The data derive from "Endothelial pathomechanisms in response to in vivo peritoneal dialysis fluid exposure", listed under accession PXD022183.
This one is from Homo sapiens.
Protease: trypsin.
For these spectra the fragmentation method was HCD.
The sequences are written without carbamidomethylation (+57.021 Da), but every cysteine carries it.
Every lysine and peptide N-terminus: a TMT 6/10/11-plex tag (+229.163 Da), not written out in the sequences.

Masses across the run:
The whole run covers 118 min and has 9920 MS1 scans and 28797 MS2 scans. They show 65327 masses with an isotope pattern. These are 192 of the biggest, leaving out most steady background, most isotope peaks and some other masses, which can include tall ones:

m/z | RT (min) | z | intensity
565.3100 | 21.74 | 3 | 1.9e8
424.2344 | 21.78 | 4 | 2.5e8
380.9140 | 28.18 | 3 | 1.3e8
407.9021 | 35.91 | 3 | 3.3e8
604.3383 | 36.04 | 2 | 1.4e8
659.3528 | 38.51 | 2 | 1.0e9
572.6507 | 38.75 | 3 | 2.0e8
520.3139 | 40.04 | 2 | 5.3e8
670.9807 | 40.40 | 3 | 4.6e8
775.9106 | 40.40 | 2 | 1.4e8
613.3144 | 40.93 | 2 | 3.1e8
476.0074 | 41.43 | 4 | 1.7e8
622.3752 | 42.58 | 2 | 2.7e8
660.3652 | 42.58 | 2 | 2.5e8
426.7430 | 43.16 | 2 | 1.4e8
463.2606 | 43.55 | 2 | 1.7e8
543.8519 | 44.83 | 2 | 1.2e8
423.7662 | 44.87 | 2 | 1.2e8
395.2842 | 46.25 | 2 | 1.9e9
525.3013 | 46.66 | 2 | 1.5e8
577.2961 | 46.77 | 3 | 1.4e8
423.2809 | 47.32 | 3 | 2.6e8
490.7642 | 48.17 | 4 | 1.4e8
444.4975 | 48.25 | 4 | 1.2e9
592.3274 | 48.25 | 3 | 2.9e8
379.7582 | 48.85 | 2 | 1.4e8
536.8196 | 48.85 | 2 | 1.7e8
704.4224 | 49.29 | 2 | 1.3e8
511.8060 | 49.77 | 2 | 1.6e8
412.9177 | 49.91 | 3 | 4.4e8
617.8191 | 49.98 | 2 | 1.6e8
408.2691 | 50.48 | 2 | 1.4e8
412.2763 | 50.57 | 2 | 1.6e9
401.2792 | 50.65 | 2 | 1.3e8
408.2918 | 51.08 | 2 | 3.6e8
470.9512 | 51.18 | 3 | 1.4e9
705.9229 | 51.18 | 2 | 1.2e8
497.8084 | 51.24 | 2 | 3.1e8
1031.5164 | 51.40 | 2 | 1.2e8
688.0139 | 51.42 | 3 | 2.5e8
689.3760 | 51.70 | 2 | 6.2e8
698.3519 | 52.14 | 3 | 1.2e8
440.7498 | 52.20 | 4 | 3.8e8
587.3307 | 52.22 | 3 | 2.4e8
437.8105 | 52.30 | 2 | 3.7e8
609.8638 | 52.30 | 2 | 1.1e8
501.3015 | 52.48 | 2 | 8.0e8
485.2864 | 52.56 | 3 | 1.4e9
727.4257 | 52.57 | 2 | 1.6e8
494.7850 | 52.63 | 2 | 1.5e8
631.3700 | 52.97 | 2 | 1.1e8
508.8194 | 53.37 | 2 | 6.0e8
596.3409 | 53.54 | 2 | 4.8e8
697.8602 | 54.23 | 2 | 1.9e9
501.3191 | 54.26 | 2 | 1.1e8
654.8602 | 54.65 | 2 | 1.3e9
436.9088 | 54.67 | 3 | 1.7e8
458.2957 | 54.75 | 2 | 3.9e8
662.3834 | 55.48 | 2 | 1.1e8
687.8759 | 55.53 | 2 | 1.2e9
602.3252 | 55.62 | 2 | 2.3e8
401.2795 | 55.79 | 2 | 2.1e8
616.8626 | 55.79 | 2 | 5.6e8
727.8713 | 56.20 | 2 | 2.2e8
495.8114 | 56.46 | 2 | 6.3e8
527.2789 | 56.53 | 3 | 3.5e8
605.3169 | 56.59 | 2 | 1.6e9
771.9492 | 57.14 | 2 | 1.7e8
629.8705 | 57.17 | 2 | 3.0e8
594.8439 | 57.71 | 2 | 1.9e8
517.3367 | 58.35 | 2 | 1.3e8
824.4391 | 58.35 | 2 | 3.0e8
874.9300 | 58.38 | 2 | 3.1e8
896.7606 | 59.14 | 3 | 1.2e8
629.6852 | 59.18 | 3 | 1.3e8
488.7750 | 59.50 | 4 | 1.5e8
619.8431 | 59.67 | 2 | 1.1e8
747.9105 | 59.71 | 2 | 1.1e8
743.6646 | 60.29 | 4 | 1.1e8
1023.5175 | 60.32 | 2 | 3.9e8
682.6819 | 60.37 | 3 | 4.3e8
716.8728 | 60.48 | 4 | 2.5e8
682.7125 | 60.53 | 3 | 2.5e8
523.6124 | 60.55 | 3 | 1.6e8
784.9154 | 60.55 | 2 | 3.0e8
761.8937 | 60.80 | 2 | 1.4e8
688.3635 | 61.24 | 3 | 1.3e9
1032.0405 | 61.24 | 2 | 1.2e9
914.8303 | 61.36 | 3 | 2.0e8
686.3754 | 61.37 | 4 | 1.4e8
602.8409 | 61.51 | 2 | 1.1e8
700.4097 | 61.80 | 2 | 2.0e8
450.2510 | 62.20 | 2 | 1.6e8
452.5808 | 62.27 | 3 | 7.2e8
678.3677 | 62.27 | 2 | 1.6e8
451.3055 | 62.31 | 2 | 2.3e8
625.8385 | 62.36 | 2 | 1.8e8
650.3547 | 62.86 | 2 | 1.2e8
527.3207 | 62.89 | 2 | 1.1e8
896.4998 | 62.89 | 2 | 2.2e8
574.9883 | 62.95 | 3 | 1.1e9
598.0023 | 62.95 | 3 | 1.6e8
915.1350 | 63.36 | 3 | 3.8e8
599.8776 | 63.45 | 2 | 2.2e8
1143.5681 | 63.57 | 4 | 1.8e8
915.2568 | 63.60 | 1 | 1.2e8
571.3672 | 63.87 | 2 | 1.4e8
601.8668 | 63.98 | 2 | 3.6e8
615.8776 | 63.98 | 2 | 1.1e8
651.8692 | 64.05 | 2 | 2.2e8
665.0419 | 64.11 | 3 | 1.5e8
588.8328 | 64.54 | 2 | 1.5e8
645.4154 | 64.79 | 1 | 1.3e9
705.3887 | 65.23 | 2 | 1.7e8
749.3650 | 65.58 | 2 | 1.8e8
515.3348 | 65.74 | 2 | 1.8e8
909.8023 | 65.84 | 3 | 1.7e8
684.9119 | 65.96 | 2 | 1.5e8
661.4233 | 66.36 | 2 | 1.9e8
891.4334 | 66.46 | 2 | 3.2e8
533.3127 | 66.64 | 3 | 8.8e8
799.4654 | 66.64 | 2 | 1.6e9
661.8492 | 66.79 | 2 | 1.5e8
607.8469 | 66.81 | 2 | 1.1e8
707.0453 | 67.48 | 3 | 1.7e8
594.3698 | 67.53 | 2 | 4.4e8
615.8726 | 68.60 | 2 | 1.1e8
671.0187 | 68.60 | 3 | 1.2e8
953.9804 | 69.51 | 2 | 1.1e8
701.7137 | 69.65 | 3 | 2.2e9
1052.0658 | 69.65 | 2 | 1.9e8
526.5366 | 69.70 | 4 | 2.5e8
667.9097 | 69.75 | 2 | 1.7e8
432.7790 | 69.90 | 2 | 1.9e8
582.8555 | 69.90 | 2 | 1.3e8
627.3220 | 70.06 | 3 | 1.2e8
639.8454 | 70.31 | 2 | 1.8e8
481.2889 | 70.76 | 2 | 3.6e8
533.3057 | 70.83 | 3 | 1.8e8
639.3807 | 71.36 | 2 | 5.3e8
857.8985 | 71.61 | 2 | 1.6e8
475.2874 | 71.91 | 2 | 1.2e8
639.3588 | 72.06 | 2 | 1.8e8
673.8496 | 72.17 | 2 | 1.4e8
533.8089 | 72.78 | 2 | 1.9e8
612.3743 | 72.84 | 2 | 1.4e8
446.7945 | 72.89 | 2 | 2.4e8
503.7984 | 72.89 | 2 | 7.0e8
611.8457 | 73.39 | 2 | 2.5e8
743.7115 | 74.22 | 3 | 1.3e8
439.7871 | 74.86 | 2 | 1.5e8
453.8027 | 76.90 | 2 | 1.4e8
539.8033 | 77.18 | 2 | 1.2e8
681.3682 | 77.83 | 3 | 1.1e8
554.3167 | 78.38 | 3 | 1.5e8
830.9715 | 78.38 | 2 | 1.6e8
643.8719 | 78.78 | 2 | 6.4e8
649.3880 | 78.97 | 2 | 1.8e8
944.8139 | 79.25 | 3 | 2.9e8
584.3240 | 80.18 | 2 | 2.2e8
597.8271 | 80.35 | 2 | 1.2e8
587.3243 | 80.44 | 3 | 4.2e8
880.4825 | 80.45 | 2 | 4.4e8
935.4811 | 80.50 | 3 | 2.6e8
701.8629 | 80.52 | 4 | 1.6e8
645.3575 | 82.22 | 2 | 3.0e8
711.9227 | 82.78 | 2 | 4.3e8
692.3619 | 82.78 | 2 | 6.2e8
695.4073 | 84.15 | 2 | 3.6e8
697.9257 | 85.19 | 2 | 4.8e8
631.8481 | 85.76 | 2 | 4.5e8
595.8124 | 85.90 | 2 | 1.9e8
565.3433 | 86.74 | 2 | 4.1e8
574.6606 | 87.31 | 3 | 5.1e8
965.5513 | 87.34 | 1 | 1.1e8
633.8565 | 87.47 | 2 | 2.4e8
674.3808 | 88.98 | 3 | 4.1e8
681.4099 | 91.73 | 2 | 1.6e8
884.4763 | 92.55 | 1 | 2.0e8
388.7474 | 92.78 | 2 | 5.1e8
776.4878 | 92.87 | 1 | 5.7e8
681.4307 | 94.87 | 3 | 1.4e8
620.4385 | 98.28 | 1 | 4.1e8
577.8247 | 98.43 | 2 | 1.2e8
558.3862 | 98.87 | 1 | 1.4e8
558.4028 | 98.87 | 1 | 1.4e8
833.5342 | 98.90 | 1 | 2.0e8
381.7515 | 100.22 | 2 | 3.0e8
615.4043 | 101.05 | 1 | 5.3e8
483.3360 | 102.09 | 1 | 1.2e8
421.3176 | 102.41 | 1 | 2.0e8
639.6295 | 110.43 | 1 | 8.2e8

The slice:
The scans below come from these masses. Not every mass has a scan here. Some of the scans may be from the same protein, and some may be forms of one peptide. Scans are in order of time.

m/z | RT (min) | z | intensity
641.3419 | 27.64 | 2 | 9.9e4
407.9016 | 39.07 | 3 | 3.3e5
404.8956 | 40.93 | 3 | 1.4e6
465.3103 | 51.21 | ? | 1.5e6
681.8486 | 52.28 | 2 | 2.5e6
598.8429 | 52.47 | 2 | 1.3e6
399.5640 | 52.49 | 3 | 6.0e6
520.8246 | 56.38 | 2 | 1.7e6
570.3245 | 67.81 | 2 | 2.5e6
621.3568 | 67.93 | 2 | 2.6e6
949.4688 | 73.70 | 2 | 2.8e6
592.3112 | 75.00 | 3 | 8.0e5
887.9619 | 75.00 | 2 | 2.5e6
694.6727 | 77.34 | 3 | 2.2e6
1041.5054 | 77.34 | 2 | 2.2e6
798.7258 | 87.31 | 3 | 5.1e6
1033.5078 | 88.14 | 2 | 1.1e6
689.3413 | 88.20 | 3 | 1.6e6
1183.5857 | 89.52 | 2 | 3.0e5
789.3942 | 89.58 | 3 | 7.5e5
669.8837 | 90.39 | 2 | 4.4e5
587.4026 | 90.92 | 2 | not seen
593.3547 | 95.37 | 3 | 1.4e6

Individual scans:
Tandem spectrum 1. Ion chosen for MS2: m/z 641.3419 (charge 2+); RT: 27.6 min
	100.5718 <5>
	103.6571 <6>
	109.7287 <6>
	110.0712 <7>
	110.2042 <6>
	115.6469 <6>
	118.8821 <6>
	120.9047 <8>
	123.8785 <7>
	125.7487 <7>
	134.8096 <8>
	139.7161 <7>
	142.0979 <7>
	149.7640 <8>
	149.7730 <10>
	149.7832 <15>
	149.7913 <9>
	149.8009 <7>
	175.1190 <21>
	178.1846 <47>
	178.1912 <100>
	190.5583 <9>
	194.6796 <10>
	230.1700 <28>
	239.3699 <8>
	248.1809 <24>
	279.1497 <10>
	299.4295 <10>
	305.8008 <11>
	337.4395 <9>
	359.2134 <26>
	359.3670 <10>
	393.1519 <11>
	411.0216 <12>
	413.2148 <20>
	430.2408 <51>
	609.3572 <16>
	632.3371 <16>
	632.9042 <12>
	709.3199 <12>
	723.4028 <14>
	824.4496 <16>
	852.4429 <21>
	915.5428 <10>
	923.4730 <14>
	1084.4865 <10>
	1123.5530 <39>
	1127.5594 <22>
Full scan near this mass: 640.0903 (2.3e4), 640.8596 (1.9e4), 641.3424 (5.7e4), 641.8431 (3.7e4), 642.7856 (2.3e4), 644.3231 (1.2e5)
Rank 1: EHLNEPGTR, probability 0.65
From: Phospholipase A-2-activating protein (PLAA, Q9Y263), if the peptide is right
Fragment ions: y_1 (175.1190), y_4 (430.2408), y_8 (923.4730), b_1 (359.2134), b_3 (609.3572), b_4 (723.4028), b_5 (852.4429), y_4-NH3 (413.2148), a_5 (824.4496), precursor-H2O^2 (632.3371), H immonium (110.0712), intact tag (230.1700)

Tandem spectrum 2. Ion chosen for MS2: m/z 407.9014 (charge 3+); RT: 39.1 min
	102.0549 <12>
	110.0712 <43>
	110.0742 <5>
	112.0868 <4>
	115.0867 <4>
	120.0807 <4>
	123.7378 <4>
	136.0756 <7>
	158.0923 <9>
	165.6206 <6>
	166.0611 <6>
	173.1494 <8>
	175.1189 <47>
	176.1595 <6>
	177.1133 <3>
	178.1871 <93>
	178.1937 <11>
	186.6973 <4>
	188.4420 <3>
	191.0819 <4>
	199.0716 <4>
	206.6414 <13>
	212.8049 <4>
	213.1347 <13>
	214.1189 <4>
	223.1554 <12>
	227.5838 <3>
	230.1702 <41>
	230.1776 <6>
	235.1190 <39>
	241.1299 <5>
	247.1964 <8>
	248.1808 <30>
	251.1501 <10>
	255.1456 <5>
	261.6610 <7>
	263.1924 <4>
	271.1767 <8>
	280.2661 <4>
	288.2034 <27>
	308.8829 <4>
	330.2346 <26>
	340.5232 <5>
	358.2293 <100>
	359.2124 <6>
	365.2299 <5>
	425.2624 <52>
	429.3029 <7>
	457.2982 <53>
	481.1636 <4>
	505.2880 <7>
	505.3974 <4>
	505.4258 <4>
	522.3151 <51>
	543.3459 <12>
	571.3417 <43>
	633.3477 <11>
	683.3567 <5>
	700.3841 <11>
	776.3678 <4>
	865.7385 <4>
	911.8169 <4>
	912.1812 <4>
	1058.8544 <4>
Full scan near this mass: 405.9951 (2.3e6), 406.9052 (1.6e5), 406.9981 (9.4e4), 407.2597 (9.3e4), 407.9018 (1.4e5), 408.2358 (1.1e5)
Rank 1: QVNEPHIR, probability 0.99
From: Collagen alpha-1(VI) chain (COL6A1, P12109)
Fragment ions: y_1 (175.1189), y_2 (288.2034), y_3 (425.2624), y_3^2 (213.1347), y_4 (522.3151), y_4^2 (261.6610), b_1 (358.2293), b_2 (457.2982), b_3 (571.3417), b_4 (700.3841), y_1-NH3 (158.0923), y_2-NH3 (271.1767), y_4-NH3 (505.2880), y_5-H2O (633.3477), b_4-NH3 (683.3567), a_1 (330.2346), a_2 (429.3029), a_3 (543.3459), VN internal (214.1189), HI-CO internal (223.1554), PH internal (235.1190), HI internal (251.1501), E immonium (102.0549), H immonium (110.0712), R-NH3 immonium (112.0868), intact tag (230.1702)

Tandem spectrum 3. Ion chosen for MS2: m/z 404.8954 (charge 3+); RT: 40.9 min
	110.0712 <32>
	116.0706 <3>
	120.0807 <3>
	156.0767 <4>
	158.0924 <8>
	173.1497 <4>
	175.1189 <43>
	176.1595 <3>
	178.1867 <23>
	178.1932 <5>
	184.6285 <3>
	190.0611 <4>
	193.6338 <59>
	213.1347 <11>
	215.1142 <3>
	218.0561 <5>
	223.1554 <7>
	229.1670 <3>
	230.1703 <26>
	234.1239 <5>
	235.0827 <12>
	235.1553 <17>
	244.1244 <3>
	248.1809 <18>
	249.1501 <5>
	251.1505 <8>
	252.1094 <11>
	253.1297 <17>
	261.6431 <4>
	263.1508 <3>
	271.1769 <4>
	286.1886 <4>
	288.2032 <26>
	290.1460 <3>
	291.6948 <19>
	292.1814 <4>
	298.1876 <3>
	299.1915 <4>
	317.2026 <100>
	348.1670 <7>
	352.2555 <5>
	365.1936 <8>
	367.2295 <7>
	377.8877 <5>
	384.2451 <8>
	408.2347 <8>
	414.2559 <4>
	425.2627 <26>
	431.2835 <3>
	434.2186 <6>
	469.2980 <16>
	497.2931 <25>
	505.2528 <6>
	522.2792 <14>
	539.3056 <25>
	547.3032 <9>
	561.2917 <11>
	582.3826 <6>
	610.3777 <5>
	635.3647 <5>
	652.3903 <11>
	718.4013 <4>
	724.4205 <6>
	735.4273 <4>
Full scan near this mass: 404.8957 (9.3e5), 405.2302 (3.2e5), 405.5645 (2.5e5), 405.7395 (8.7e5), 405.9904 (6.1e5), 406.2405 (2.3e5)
Rank 1: SPM(ox)LNHLR, probability 0.99
From: Collagen alpha-6(VI) chain (COL6A6, A6NMZ7)
Fragment ions: y_1 (175.1189), y_2 (288.2032), y_3 (425.2627), y_3^2 (213.1347), y_4 (539.3056), y_5 (652.3903), b_1 (317.2026), b_2 (414.2559), b_3 (561.2917), y_1-NH3 (158.0924), y_2-NH3 (271.1769), y_3-NH3 (408.2347), y_4-NH3 (522.2792), y_4-NH3^2 (261.6431), y_5-NH3 (635.3647), y_6-CH4SO (735.4273), b_3-CH4SO (497.2931), b_4-CH4SO (610.3777), b_5-CH4SO (724.4205), HL-CO internal (223.1554), HL internal (251.1505), NH internal (252.1094), LNH internal (365.1936), H immonium (110.0712), intact tag (230.1703)

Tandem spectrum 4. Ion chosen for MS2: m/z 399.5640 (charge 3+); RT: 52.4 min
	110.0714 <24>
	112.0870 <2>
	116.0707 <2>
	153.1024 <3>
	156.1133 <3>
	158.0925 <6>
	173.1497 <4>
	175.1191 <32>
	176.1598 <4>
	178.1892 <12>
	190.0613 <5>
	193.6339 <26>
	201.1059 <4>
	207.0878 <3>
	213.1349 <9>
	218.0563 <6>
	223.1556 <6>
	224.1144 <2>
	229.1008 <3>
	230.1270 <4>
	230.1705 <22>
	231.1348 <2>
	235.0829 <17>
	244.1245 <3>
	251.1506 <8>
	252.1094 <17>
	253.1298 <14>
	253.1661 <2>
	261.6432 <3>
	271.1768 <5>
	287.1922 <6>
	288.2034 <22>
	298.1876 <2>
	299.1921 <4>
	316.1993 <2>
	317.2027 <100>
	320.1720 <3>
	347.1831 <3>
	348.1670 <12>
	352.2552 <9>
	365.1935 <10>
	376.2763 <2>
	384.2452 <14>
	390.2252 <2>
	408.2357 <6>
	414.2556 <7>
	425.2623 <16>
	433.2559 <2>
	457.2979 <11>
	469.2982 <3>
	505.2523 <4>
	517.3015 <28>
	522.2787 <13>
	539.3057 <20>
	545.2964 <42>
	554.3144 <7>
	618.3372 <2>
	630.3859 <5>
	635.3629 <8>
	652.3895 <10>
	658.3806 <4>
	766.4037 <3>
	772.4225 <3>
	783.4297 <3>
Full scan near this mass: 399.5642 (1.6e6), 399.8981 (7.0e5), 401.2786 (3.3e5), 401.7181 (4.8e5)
Relative to scan 3, this peptide measures about 15.99 Da lighter. Shared peaks include that scan's b_1, b_2, y_1, y_2, y_3, y_3^2, y_4 and y_5. Shifted by that mass: scan 3's b_3 to 545.2964.
Rank 1: SPMLNHLR, probability 0.99
From: Collagen alpha-6(VI) chain (COL6A6, A6NMZ7)
Fragment ions: y_1 (175.1191), y_2 (288.2034), y_3 (425.2623), y_3^2 (213.1349), y_4 (539.3057), y_5 (652.3895), y_6 (783.4297), b_1 (317.2027), b_2 (414.2556), b_3 (545.2964), b_4 (658.3806), b_5 (772.4225), y_1-NH3 (158.0925), y_2-NH3 (271.1768), y_3-NH3 (408.2357), y_4-NH3 (522.2787), y_4-NH3^2 (261.6432), y_5-NH3 (635.3629), y_6-NH3 (766.4037), a_3 (517.3015), a_4 (630.3859), PM-CO internal (201.1059), HL-CO internal (223.1556), NH-CO internal (224.1144), PM internal (229.1008), HL internal (251.1506), NH internal (252.1094), LNH internal (365.1935), H immonium (110.0714), R-NH3 immonium (112.0870), intact tag (230.1705)

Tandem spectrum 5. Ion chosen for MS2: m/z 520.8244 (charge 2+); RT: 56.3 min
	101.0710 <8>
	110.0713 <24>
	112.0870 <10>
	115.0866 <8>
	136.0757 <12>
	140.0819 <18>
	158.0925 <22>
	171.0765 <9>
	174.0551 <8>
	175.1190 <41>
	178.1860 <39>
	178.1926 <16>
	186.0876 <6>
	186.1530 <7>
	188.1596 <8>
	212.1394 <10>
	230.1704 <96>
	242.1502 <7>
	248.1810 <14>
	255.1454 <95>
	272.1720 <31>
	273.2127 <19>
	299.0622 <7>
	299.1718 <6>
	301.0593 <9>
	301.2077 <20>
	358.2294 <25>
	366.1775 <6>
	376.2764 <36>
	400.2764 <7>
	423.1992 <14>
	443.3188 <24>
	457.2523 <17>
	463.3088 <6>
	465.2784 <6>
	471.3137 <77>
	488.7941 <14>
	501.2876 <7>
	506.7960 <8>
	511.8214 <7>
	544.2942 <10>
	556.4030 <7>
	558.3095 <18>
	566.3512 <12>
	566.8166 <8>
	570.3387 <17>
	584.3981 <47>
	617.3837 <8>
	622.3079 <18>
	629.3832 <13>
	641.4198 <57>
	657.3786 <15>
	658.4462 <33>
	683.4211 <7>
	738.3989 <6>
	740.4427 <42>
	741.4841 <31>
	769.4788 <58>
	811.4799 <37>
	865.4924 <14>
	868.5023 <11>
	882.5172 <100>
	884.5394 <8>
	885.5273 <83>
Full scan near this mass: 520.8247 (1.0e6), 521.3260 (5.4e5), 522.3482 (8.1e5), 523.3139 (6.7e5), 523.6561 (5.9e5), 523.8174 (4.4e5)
Rank 1: AGLLGQPR, probability 0.99
From: Mitochondrial import inner membrane translocase subunit Tim9 (TIMM9, Q9Y5J7)
Fragment ions: y_1 (175.1190), y_2 (272.1720), y_4 (457.2523), y_5 (570.3387), y_6 (683.4211), y_7 (740.4427), b_1 (301.2077), b_2 (358.2294), b_3 (471.3137), b_4 (584.3981), b_5 (641.4198), b_6 (769.4788), y_1-NH3 (158.0925), y_2-NH3 (255.1454), a_1 (273.2127), a_3 (443.3188), a_4 (556.4030), a_6 (741.4841), precursor-H2O^2 (511.8214), GQ internal (186.0876), LGQ internal (299.1718), Q immonium (101.0710), R-NH3 immonium (112.0870), intact tag (230.1704)

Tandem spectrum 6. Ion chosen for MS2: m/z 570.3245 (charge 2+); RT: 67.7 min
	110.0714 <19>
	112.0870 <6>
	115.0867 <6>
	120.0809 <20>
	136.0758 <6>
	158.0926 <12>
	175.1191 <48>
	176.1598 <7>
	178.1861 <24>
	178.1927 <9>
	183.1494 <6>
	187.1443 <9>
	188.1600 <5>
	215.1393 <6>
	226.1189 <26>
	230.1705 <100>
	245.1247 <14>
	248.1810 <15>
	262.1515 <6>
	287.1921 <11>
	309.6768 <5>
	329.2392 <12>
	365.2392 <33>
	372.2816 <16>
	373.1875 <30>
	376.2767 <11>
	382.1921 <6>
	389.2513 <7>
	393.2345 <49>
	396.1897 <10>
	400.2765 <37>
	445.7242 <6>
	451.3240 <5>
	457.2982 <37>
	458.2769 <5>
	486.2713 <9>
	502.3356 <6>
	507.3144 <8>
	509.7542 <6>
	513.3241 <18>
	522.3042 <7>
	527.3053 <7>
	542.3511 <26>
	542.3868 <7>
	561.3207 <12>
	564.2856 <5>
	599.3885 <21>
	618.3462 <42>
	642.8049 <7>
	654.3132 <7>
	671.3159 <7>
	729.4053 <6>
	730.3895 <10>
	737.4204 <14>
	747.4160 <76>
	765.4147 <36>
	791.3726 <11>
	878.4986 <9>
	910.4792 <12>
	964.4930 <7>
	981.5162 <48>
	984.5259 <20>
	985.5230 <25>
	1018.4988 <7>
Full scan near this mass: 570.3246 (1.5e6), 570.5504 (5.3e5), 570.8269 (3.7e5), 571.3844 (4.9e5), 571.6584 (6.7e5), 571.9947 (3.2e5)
Rank 1: YPQFISR, probability 0.98
From: 4-aminobutyrate aminotransferase, mitochondrial (ABAT, P80404)
Fragment ions: y_1 (175.1191), y_2 (262.1515), y_4 (522.3042), y_6 (747.4160), b_1 (393.2345), b_3 (618.3462), b_4 (765.4147), b_5 (878.4986), y_1-NH3 (158.0926), y_2-NH3 (245.1247), y_6-H2O (729.4053), y_6-NH3 (730.3895), a_1 (365.2392), a_4 (737.4204), precursor-H2O^2 (561.3207), PQF internal (373.1875), PQFI internal (486.2713), R-NH3 immonium (112.0870), F immonium (120.0809), Y immonium (136.0758), intact tag (230.1705)

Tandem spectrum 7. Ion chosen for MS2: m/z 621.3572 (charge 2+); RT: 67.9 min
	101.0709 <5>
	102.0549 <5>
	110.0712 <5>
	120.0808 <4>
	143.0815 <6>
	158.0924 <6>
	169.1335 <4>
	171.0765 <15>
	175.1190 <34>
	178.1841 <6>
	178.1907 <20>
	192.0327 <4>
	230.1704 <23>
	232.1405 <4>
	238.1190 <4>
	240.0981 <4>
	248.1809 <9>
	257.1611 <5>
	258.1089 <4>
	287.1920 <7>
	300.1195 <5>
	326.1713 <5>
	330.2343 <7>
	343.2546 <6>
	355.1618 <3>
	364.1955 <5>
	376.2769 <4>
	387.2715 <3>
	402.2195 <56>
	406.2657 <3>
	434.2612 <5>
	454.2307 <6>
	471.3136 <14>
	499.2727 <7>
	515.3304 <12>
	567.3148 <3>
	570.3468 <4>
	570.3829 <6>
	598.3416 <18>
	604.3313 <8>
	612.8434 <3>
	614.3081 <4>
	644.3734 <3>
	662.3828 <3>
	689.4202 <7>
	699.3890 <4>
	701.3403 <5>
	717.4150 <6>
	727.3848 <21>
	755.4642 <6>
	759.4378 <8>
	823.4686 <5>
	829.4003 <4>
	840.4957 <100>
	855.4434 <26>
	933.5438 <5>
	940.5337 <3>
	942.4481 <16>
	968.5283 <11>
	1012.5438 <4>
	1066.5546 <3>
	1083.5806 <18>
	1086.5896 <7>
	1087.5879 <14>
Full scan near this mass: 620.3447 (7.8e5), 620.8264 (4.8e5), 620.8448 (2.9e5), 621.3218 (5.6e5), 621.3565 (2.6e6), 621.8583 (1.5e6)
Rank 1: GDPVEQLVR, probability 0.99
From: Tensin-2 (TNS2, Q63HR2)
Fragment ions: y_1 (175.1190), y_3 (387.2715), y_4 (515.3304), y_5 (644.3734), y_7 (840.4957), b_1 (287.1920), b_2 (402.2195), b_3 (499.2727), b_4 (598.3416), b_5 (727.3848), b_6 (855.4434), b_7 (968.5283), y_1-NH3 (158.0924), y_2-NH3 (257.1611), y_7-NH3 (823.4686), a_4 (570.3468), a_5 (699.3890), a_7 (940.5337), precursor-NH3^2 (612.8434), EQ-H2O internal (240.0981), EQ internal (258.1089), PVE internal (326.1713), PVEQ internal (454.2307), PVEQL internal (567.3148), Q immonium (101.0709), E immonium (102.0549), intact tag (230.1704)

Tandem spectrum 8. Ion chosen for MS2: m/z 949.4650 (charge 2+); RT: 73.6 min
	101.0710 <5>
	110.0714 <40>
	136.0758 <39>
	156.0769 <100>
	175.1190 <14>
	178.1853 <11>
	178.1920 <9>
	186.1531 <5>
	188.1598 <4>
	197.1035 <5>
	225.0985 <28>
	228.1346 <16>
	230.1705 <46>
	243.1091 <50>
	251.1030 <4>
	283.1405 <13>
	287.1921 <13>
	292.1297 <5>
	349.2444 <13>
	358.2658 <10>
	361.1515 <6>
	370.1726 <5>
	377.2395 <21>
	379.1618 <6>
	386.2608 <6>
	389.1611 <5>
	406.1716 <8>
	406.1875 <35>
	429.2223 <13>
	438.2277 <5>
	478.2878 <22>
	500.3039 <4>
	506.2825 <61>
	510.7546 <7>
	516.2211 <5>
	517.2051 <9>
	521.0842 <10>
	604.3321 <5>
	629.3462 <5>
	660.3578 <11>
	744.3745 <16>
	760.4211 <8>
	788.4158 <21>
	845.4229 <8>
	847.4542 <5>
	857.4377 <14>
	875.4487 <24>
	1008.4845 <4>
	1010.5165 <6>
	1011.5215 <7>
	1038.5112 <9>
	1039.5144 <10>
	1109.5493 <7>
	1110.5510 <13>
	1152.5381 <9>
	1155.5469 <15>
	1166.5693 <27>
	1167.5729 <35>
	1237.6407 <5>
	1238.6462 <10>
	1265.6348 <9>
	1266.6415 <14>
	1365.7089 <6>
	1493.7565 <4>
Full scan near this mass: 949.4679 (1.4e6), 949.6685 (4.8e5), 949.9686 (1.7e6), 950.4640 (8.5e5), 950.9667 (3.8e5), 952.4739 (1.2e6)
Rank 1: FEPGQSYAGVVQYSH, probability 0.99
From: Collagen alpha-1(VI) chain (COL6A1, P12109)
Fragment ions: y_1 (156.0769), y_2 (243.1091), y_3 (406.1716), b_1 (377.2395), b_2 (506.2825), b_4 (660.3578), b_5 (788.4158), b_6 (875.4487), b_7 (1038.5112), b_8 (1109.5493), b_9 (1166.5693), b_10 (1265.6348), y_2-H2O (225.0985), y_4-H2O (516.2211), y_4-NH3 (517.2051), b_6-H2O (857.4377), a_1 (349.2444), a_2 (478.2878), a_5 (760.4211), a_6 (847.4542), a_7 (1010.5165), a_10 (1237.6407), VQ internal (228.1346), SY internal (251.1030), PGQ internal (283.1405), QY internal (292.1297), QSY-H2O internal (361.1515), PGQS internal (370.1726), QSY internal (379.1618), Q immonium (101.0710), H immonium (110.0714), Y immonium (136.0758), intact tag (230.1705), a_7+i (1011.5215), b_7+i (1039.5144), b_9+i (1167.5729)

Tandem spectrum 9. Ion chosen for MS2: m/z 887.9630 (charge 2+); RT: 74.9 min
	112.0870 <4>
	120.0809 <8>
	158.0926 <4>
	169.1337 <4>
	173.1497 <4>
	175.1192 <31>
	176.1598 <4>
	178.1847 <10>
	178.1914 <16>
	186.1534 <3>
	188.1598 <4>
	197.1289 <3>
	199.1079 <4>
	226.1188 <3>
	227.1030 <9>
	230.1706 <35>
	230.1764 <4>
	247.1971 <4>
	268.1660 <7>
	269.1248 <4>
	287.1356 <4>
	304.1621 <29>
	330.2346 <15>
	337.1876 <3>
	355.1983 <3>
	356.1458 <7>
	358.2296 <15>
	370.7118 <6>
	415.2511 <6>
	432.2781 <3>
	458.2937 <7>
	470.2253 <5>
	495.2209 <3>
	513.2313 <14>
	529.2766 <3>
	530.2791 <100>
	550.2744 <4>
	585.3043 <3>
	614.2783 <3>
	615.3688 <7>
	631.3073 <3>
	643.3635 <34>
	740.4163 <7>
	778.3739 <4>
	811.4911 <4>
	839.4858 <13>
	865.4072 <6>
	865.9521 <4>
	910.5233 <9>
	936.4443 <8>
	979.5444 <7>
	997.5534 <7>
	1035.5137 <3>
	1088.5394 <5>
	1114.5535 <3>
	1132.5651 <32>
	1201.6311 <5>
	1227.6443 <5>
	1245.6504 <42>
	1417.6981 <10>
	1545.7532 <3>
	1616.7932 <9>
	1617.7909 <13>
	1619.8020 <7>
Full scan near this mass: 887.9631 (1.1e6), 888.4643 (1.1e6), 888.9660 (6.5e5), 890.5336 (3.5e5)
Rank 1: QGDLPVASFTPEER, probability 0.99
From: EPM2A-interacting protein 1 (EPM2AIP1, Q7L775)
Fragment ions: y_1 (175.1192), y_2 (304.1621), y_5 (631.3073), y_6 (778.3739), y_7 (865.4072), y_8 (936.4443), y_9 (1035.5137), y_10 (1132.5651), y_13 (1417.6981), b_1 (358.2296), b_2 (415.2511), b_3 (530.2791), b_4 (643.3635), b_5 (740.4163), b_6 (839.4858), b_7 (910.5233), b_8 (997.5534), y_1-NH3 (158.0926), y_2-NH3 (287.1356), y_4-NH3 (513.2313), y_5-NH3 (614.2783), y_10-H2O (1114.5535), b_8-H2O (979.5444), a_1 (330.2346), a_4 (615.3688), a_6 (811.4911), PV-CO internal (169.1337), PV internal (197.1289), TP internal (199.1079), PE internal (227.1030), PVA internal (268.1660), PVAS internal (355.1983), PEE internal (356.1458), R-NH3 immonium (112.0870), F immonium (120.0809), intact tag (230.1706)

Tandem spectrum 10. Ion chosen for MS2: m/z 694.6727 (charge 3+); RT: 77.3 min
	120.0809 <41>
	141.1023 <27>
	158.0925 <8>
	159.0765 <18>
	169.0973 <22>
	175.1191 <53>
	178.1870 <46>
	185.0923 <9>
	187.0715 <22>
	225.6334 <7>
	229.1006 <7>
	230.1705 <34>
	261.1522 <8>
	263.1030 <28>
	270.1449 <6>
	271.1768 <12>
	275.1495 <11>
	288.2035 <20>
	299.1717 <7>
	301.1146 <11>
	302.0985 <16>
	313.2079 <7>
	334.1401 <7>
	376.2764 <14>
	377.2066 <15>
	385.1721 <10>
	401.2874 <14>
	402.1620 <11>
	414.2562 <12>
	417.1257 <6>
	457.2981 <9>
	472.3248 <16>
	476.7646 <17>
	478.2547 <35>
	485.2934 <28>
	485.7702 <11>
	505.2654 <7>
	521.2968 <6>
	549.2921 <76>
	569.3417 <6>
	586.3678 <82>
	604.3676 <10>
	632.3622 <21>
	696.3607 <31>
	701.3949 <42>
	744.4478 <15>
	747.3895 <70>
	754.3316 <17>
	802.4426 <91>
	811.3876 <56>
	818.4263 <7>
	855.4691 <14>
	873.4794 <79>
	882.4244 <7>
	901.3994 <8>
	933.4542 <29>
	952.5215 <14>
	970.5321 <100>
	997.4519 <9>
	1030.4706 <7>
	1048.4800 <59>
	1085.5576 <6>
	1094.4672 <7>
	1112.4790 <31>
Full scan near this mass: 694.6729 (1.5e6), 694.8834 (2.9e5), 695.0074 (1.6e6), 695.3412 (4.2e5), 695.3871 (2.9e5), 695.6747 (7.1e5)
Rank 1: M(ox)TAFDADDPATDNALLR, probability 0.99
From: Cadherin-13 (CDH13, P55290)
Fragment ions: y_1 (175.1191), y_2 (288.2035), y_3 (401.2874), y_4 (472.3248), y_5 (586.3678), y_6 (701.3949), y_7 (802.4426), y_8 (873.4794), y_9 (970.5321), y_9^2 (485.7702), y_10 (1085.5576), b_1 (377.2066), b_2 (478.2547), b_3 (549.2921), b_4 (696.3607), b_5 (811.3876), b_6 (882.4244), b_7 (997.4519), b_8 (1112.4790), y_1-NH3 (158.0925), y_2-NH3 (271.1768), y_5-NH3 (569.3417), y_8-H2O (855.4691), y_9-H2O (952.5215), y_9-H2O^2 (476.7646), b_2-CH4SO (414.2562), b_3-CH4SO (485.2934), b_4-CH4SO (632.3622), b_5-CH4SO (747.3895), b_6-CH4SO (818.4263), b_7-CH4SO (933.4542), b_8-CH4SO (1048.4800), b_8-H2O (1094.4672), a_3 (521.2968), PA-CO internal (141.1023), DA-CO internal (159.0765), PA internal (169.0973), DA internal (187.0715), FD internal (263.1030), PAT internal (270.1449), NAL internal (299.1717), DNA internal (301.1146), DAD internal (302.0985), AFD internal (334.1401), DPAT internal (385.1721), ATDN internal (402.1620), DADD internal (417.1257), F immonium (120.0809), intact tag (230.1705)

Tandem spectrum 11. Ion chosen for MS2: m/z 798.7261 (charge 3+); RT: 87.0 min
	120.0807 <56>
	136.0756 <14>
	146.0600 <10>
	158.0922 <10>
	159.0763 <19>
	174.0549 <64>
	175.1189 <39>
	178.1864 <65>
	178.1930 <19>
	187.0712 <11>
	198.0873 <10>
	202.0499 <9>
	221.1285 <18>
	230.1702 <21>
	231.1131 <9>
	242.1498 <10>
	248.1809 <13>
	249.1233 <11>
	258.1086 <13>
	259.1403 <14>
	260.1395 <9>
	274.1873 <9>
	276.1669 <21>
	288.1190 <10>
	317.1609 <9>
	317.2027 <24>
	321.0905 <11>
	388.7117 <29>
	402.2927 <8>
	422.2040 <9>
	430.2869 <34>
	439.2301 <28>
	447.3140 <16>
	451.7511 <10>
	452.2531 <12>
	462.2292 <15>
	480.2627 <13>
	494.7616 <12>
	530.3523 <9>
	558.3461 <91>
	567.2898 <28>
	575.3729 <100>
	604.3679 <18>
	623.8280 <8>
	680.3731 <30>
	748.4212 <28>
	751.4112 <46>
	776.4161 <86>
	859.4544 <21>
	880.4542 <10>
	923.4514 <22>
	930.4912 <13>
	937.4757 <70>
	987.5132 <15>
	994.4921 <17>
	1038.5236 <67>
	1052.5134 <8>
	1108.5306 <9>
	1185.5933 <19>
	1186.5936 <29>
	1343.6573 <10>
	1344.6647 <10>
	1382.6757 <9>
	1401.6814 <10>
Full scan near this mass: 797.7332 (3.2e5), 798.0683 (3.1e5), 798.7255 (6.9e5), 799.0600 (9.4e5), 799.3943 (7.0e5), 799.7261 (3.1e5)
Rank 1: SLQW(diox)M(ox)AGGTFTGEALQYTR, probability 0.90
From: Collagen alpha-1(VI) chain (COL6A1, P12109)
Fragment ions: y_1 (175.1189), y_2 (276.1669), y_3 (439.2301), y_4 (567.2898), y_5 (680.3731), y_6 (751.4112), y_7 (880.4542), y_8 (937.4757), y_9 (1038.5236), y_10 (1185.5933), y_12 (1343.6573), b_1 (317.2027), b_2 (430.2869), b_3 (558.3461), b_4 (776.4161), b_5 (923.4514), b_6 (994.4921), b_8 (1108.5306), y_1-NH3 (158.0922), y_2-NH3 (259.1403), y_3-NH3 (422.2040), y_13-H2O (1382.6757), b_5-CH4SO (859.4544), b_6-CH4SO (930.4912), b_7-CH4SO (987.5132), a_2 (402.2927), a_3 (530.3523), a_4 (748.4212), GT internal (159.0763), GE internal (187.0712), TF-CO internal (221.1285), TF-H2O internal (231.1131), LQ internal (242.1498), TF internal (249.1233), GEA internal (258.1086), TGE internal (288.1190), F immonium (120.0807), Y immonium (136.0756), intact tag (230.1702), y_12+i (1344.6647)

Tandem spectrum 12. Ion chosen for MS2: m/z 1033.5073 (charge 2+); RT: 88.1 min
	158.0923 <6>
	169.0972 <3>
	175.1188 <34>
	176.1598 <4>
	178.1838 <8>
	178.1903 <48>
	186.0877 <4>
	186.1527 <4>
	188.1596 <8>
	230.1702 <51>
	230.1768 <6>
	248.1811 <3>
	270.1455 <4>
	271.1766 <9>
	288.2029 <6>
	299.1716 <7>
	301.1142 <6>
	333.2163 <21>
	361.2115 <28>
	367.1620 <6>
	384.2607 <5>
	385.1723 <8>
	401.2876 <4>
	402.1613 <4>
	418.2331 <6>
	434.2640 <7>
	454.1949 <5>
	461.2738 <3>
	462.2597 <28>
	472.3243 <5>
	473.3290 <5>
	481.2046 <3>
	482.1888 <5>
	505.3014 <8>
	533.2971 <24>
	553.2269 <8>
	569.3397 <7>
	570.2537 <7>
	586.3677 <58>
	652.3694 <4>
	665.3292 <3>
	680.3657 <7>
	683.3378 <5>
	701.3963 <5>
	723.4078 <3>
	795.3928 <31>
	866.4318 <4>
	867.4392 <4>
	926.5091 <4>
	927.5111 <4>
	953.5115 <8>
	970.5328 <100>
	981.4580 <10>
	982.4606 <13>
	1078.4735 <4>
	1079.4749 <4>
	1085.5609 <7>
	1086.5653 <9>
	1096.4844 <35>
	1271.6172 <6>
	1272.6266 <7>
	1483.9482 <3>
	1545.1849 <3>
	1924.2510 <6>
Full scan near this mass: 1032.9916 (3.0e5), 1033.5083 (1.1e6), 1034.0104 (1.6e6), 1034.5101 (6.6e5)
Against scan 10, this peptide measures about 16.00 Da lighter. Shared peaks include that scan's y_1, y_2, y_3, y_4, y_5, y_6, y_9 and y_10. Moved by the same mass: scan 10's b_1 to 361.2115, b_2 to 462.2597, b_3 to 533.2971, b_4 to 680.3657, b_5 to 795.3928.
Rank 1: MTAFDADDPATDNALLR, probability 0.99
From: Cadherin-13 (CDH13, P55290)
Fragment ions: y_1 (175.1188), y_2 (288.2029), y_3 (401.2876), y_4 (472.3243), y_5 (586.3677), y_6 (701.3963), y_9 (970.5328), y_10 (1085.5609), y_12 (1271.6172), b_1 (361.2115), b_2 (462.2597), b_3 (533.2971), b_4 (680.3657), b_5 (795.3928), b_6 (866.4318), b_7 (981.4580), b_8 (1096.4844), y_1-NH3 (158.0923), y_2-NH3 (271.1766), y_3-NH3 (384.2607), y_5-NH3 (569.3397), y_9-NH3 (953.5115), b_8-H2O (1078.4735), a_1 (333.2163), a_2 (434.2640), a_3 (505.3014), a_4 (652.3694), PA internal (169.0972), NA internal (186.0877), PAT internal (270.1455), NAL internal (299.1716), DNA internal (301.1142), DPAT internal (385.1723), ATDN internal (402.1613), PATDNA internal (570.2537), intact tag (230.1702), b_6+i (867.4392), b_8-H2O+i (1079.4749), y_12+i (1272.6266)

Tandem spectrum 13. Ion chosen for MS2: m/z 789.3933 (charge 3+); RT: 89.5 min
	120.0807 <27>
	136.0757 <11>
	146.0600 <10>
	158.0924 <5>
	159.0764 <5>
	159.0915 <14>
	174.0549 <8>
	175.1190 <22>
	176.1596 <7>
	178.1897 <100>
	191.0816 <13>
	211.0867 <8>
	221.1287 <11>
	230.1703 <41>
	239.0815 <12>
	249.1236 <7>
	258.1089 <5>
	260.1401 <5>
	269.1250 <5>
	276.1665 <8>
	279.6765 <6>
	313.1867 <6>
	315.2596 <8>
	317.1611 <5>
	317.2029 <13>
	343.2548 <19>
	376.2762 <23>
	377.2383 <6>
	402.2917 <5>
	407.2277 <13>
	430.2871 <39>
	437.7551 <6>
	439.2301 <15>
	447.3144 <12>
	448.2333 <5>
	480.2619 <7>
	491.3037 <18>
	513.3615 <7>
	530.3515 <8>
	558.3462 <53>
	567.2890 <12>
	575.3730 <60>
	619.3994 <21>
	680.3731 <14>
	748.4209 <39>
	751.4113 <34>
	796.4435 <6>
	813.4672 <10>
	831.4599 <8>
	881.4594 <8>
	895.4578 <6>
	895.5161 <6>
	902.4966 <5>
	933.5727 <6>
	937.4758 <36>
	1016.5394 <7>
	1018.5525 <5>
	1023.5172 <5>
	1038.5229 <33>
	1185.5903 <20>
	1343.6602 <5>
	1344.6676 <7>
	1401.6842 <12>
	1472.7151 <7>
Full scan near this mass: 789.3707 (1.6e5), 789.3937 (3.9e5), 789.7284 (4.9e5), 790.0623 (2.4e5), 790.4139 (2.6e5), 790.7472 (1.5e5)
Relative to scan 11, the neutral mass is about 28.00 Da lighter. The peaks in common include scan 11's y_3, y_4, y_5, y_6, y_8, y_9, y_10 and y_12. Shifted by that mass: that scan's b_4 to 748.4209, b_5 to 895.4578.
Rank 1: SLQW(kyn)M(ox)AGGTFTGEALQYTR, probability 0.90
From: Collagen alpha-1(VI) chain (COL6A1, P12109)
Fragment ions: y_1 (175.1190), y_2 (276.1665), y_3 (439.2301), y_4 (567.2890), y_5 (680.3731), y_6 (751.4113), y_8 (937.4758), y_9 (1038.5229), y_10 (1185.5903), y_12 (1343.6602), b_1 (317.2029), b_2 (430.2871), b_3 (558.3462), b_4 (748.4209), b_5 (895.4578), b_7 (1023.5172), y_1-NH3 (158.0924), b_5-CH4SO (831.4599), b_6-CH4SO (902.4966), b_8-CH4SO (1016.5394), a_2 (402.2917), a_3 (530.3515), GT internal (159.0764), TF-CO internal (221.1287), TF internal (249.1236), GEA internal (258.1089), ALQ internal (313.1867), F immonium (120.0807), Y immonium (136.0757), W immonium (159.0915), intact tag (230.1703), y_12+i (1344.6676)

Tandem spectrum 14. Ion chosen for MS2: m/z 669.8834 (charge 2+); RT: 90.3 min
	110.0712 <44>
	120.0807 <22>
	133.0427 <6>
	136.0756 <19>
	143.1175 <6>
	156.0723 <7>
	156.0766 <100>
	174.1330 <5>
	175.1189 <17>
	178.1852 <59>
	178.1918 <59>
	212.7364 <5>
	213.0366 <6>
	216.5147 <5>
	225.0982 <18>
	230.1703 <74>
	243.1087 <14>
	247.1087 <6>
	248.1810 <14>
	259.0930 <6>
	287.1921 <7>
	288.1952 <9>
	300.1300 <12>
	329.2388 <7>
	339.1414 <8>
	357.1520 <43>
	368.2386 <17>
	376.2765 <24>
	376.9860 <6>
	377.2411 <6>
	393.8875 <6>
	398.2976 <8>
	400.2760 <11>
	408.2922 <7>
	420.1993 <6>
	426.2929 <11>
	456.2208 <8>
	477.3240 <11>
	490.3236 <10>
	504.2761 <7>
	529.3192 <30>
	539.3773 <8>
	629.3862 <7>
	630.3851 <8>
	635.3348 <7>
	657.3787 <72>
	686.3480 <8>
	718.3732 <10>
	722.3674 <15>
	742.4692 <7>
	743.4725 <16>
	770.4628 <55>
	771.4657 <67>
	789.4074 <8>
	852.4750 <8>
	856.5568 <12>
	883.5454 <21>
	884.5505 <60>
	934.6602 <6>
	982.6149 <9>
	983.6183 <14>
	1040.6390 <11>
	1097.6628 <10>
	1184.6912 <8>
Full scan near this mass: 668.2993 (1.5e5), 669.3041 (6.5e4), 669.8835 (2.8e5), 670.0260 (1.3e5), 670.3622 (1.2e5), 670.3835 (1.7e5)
Rank 1: GLEQLLVGGSH, probability 0.99
From: Collagen alpha-1(VI) chain (COL6A1, P12109)
Fragment ions: y_1 (156.0766), y_2 (243.1087), y_3 (300.1300), y_4 (357.1520), y_5 (456.2208), b_1 (287.1921), b_2 (400.2760), b_3 (529.3192), b_4 (657.3787), b_5 (770.4628), b_6 (883.5454), b_7 (982.6149), y_2-H2O (225.0982), y_4-H2O (339.1414), a_4 (629.3862), a_5 (742.4692), H immonium (110.0712), intact tag (230.1703)

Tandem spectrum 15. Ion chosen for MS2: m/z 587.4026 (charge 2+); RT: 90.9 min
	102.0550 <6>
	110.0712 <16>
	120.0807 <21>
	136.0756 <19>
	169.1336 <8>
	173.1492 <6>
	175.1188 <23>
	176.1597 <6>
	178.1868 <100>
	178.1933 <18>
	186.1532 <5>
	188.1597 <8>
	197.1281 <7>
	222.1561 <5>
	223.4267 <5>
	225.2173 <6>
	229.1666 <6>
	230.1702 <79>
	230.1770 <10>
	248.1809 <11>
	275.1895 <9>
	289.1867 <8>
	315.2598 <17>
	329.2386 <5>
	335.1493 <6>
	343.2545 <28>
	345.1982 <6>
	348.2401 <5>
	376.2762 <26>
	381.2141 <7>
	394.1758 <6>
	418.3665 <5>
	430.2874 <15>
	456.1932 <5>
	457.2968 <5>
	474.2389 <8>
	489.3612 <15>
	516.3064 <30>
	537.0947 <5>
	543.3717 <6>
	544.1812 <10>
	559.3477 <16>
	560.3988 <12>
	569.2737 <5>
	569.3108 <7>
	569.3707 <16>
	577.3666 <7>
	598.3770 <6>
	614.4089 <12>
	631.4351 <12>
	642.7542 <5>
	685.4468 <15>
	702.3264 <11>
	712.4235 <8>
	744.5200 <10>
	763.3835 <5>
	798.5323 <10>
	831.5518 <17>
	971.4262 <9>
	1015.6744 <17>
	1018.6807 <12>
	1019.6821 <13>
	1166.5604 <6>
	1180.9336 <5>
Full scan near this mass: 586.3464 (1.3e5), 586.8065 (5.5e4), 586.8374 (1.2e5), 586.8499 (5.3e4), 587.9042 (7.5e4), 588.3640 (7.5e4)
Rank 1: ISLAAIK, probability 0.50; or LSLAALK, probability 0.50
These differ only by I and L, which have the same mass.
From: Histone H1.5 (H1-5, P16401) (or a close relative)
Fragment ions, taking the likeliest candidate: y_1 (376.2762), y_2 (489.3612), y_3 (560.3988), y_4 (631.4351), y_5 (744.5200), y_6 (831.5518), b_1 (343.2545), b_2 (430.2874), b_3 (543.3717), b_4 (614.4089), b_5 (685.4468), b_6 (798.5323), a_1 (315.2598), intact tag (230.1702)

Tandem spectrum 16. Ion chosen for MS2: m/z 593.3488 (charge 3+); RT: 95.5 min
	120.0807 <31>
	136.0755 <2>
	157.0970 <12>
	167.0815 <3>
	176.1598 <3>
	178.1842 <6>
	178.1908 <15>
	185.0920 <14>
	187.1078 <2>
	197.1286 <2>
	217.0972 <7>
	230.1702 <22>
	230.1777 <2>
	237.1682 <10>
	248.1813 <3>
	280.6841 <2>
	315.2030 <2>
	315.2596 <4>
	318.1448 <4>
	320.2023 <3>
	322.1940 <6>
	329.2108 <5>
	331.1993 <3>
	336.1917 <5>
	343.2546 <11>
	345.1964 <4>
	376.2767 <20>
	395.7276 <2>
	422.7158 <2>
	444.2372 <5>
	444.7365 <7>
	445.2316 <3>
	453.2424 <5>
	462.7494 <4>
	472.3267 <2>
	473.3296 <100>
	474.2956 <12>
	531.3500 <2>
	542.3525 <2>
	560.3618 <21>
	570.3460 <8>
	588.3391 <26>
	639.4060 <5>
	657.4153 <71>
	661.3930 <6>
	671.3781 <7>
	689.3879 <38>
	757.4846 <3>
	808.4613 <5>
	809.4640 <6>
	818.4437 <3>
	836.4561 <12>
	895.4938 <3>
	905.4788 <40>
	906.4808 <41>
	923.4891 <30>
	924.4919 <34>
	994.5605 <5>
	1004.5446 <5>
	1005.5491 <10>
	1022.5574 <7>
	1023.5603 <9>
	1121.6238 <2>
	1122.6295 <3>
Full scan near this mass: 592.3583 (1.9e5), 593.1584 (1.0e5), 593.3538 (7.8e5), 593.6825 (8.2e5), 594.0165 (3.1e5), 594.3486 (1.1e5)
Rank 1: IMNTFSVVPSPK, probability 0.99
From: Tubulin beta chain (TUBB, P07437) (or a close relative)
Fragment ions: y_1 (376.2767), y_2 (473.3296), y_2^2 (237.1682), y_3 (560.3618), y_3^2 (280.6841), y_4 (657.4153), y_4^2 (329.2108), b_1 (343.2546), b_2 (474.2956), b_3 (588.3391), b_4 (689.3879), b_5 (836.4561), b_6 (923.4891), b_7 (1022.5574), b_8 (1121.6238), y_3-H2O (542.3525), y_4-H2O (639.4060), y_4-H2O^2 (320.2023), b_4-H2O (671.3781), b_5-H2O (818.4437), b_6-H2O (905.4788), b_7-H2O (1004.5446), a_1 (315.2596), a_4 (661.3930), a_5 (808.4613), a_6 (895.4938), a_7 (994.5605), PS-CO internal (157.0970), PS-H2O internal (167.0815), PS internal (185.0920), SV internal (187.1078), VP internal (197.1286), F immonium (120.0807), intact tag (230.1702), b_6-H2O+i (906.4808), b_6+i (924.4919)

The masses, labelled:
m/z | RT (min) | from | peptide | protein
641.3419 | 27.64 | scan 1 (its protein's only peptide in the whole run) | EHLNEPGTR (uncertain) | PLAA, if the peptide is right (rests on one peptide)
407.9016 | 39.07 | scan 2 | QVNEPHIR | COL6A1
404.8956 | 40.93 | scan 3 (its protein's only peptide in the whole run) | SPM(ox)LNHLR | COL6A6 (rests on one peptide)
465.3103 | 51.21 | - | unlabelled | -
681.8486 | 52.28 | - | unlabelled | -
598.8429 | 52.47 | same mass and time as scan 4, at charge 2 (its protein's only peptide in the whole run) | SPMLNHLR | COL6A6 (rests on one peptide)
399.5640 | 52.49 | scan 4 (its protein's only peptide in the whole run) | SPMLNHLR | COL6A6 (rests on one peptide)
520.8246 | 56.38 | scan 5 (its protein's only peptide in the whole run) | AGLLGQPR | TIMM9 (rests on one peptide)
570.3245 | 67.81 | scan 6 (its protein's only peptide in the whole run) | YPQFISR | ABAT (rests on one peptide)
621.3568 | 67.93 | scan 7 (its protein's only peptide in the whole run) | GDPVEQLVR | TNS2 (rests on one peptide)
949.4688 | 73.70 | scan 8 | FEPGQSYAGVVQYSH | COL6A1
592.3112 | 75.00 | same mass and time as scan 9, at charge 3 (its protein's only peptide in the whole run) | QGDLPVASFTPEER | EPM2AIP1 (rests on one peptide)
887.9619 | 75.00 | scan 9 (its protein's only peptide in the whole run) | QGDLPVASFTPEER | EPM2AIP1 (rests on one peptide)
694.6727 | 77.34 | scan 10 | M(ox)TAFDADDPATDNALLR | CDH13
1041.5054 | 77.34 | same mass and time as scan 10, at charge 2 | M(ox)TAFDADDPATDNALLR | CDH13
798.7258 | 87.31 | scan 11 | SLQW(diox)M(ox)AGGTFTGEALQYTR | COL6A1
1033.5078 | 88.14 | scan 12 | MTAFDADDPATDNALLR | CDH13
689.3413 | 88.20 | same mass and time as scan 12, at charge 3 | MTAFDADDPATDNALLR | CDH13
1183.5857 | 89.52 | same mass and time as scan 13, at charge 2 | SLQW(kyn)M(ox)AGGTFTGEALQYTR | COL6A1
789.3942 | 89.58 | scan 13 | SLQW(kyn)M(ox)AGGTFTGEALQYTR | COL6A1
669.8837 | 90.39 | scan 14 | GLEQLLVGGSH | COL6A1
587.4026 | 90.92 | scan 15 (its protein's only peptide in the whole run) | ISLAAIK (I or L uncertain) | H1-5 (or a close relative) (rests on one peptide)
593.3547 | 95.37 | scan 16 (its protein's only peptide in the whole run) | IMNTFSVVPSPK | TUBB (or a close relative) (rests on one peptide)

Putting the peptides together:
- Scans 2, 8, 11, 13 and 14: 4 peptides of Collagen alpha-1(VI) chain (COL6A1, P12109). These scans cover residues 136-146, 653-667, 693-711 and 977-984 of its 1028 residues.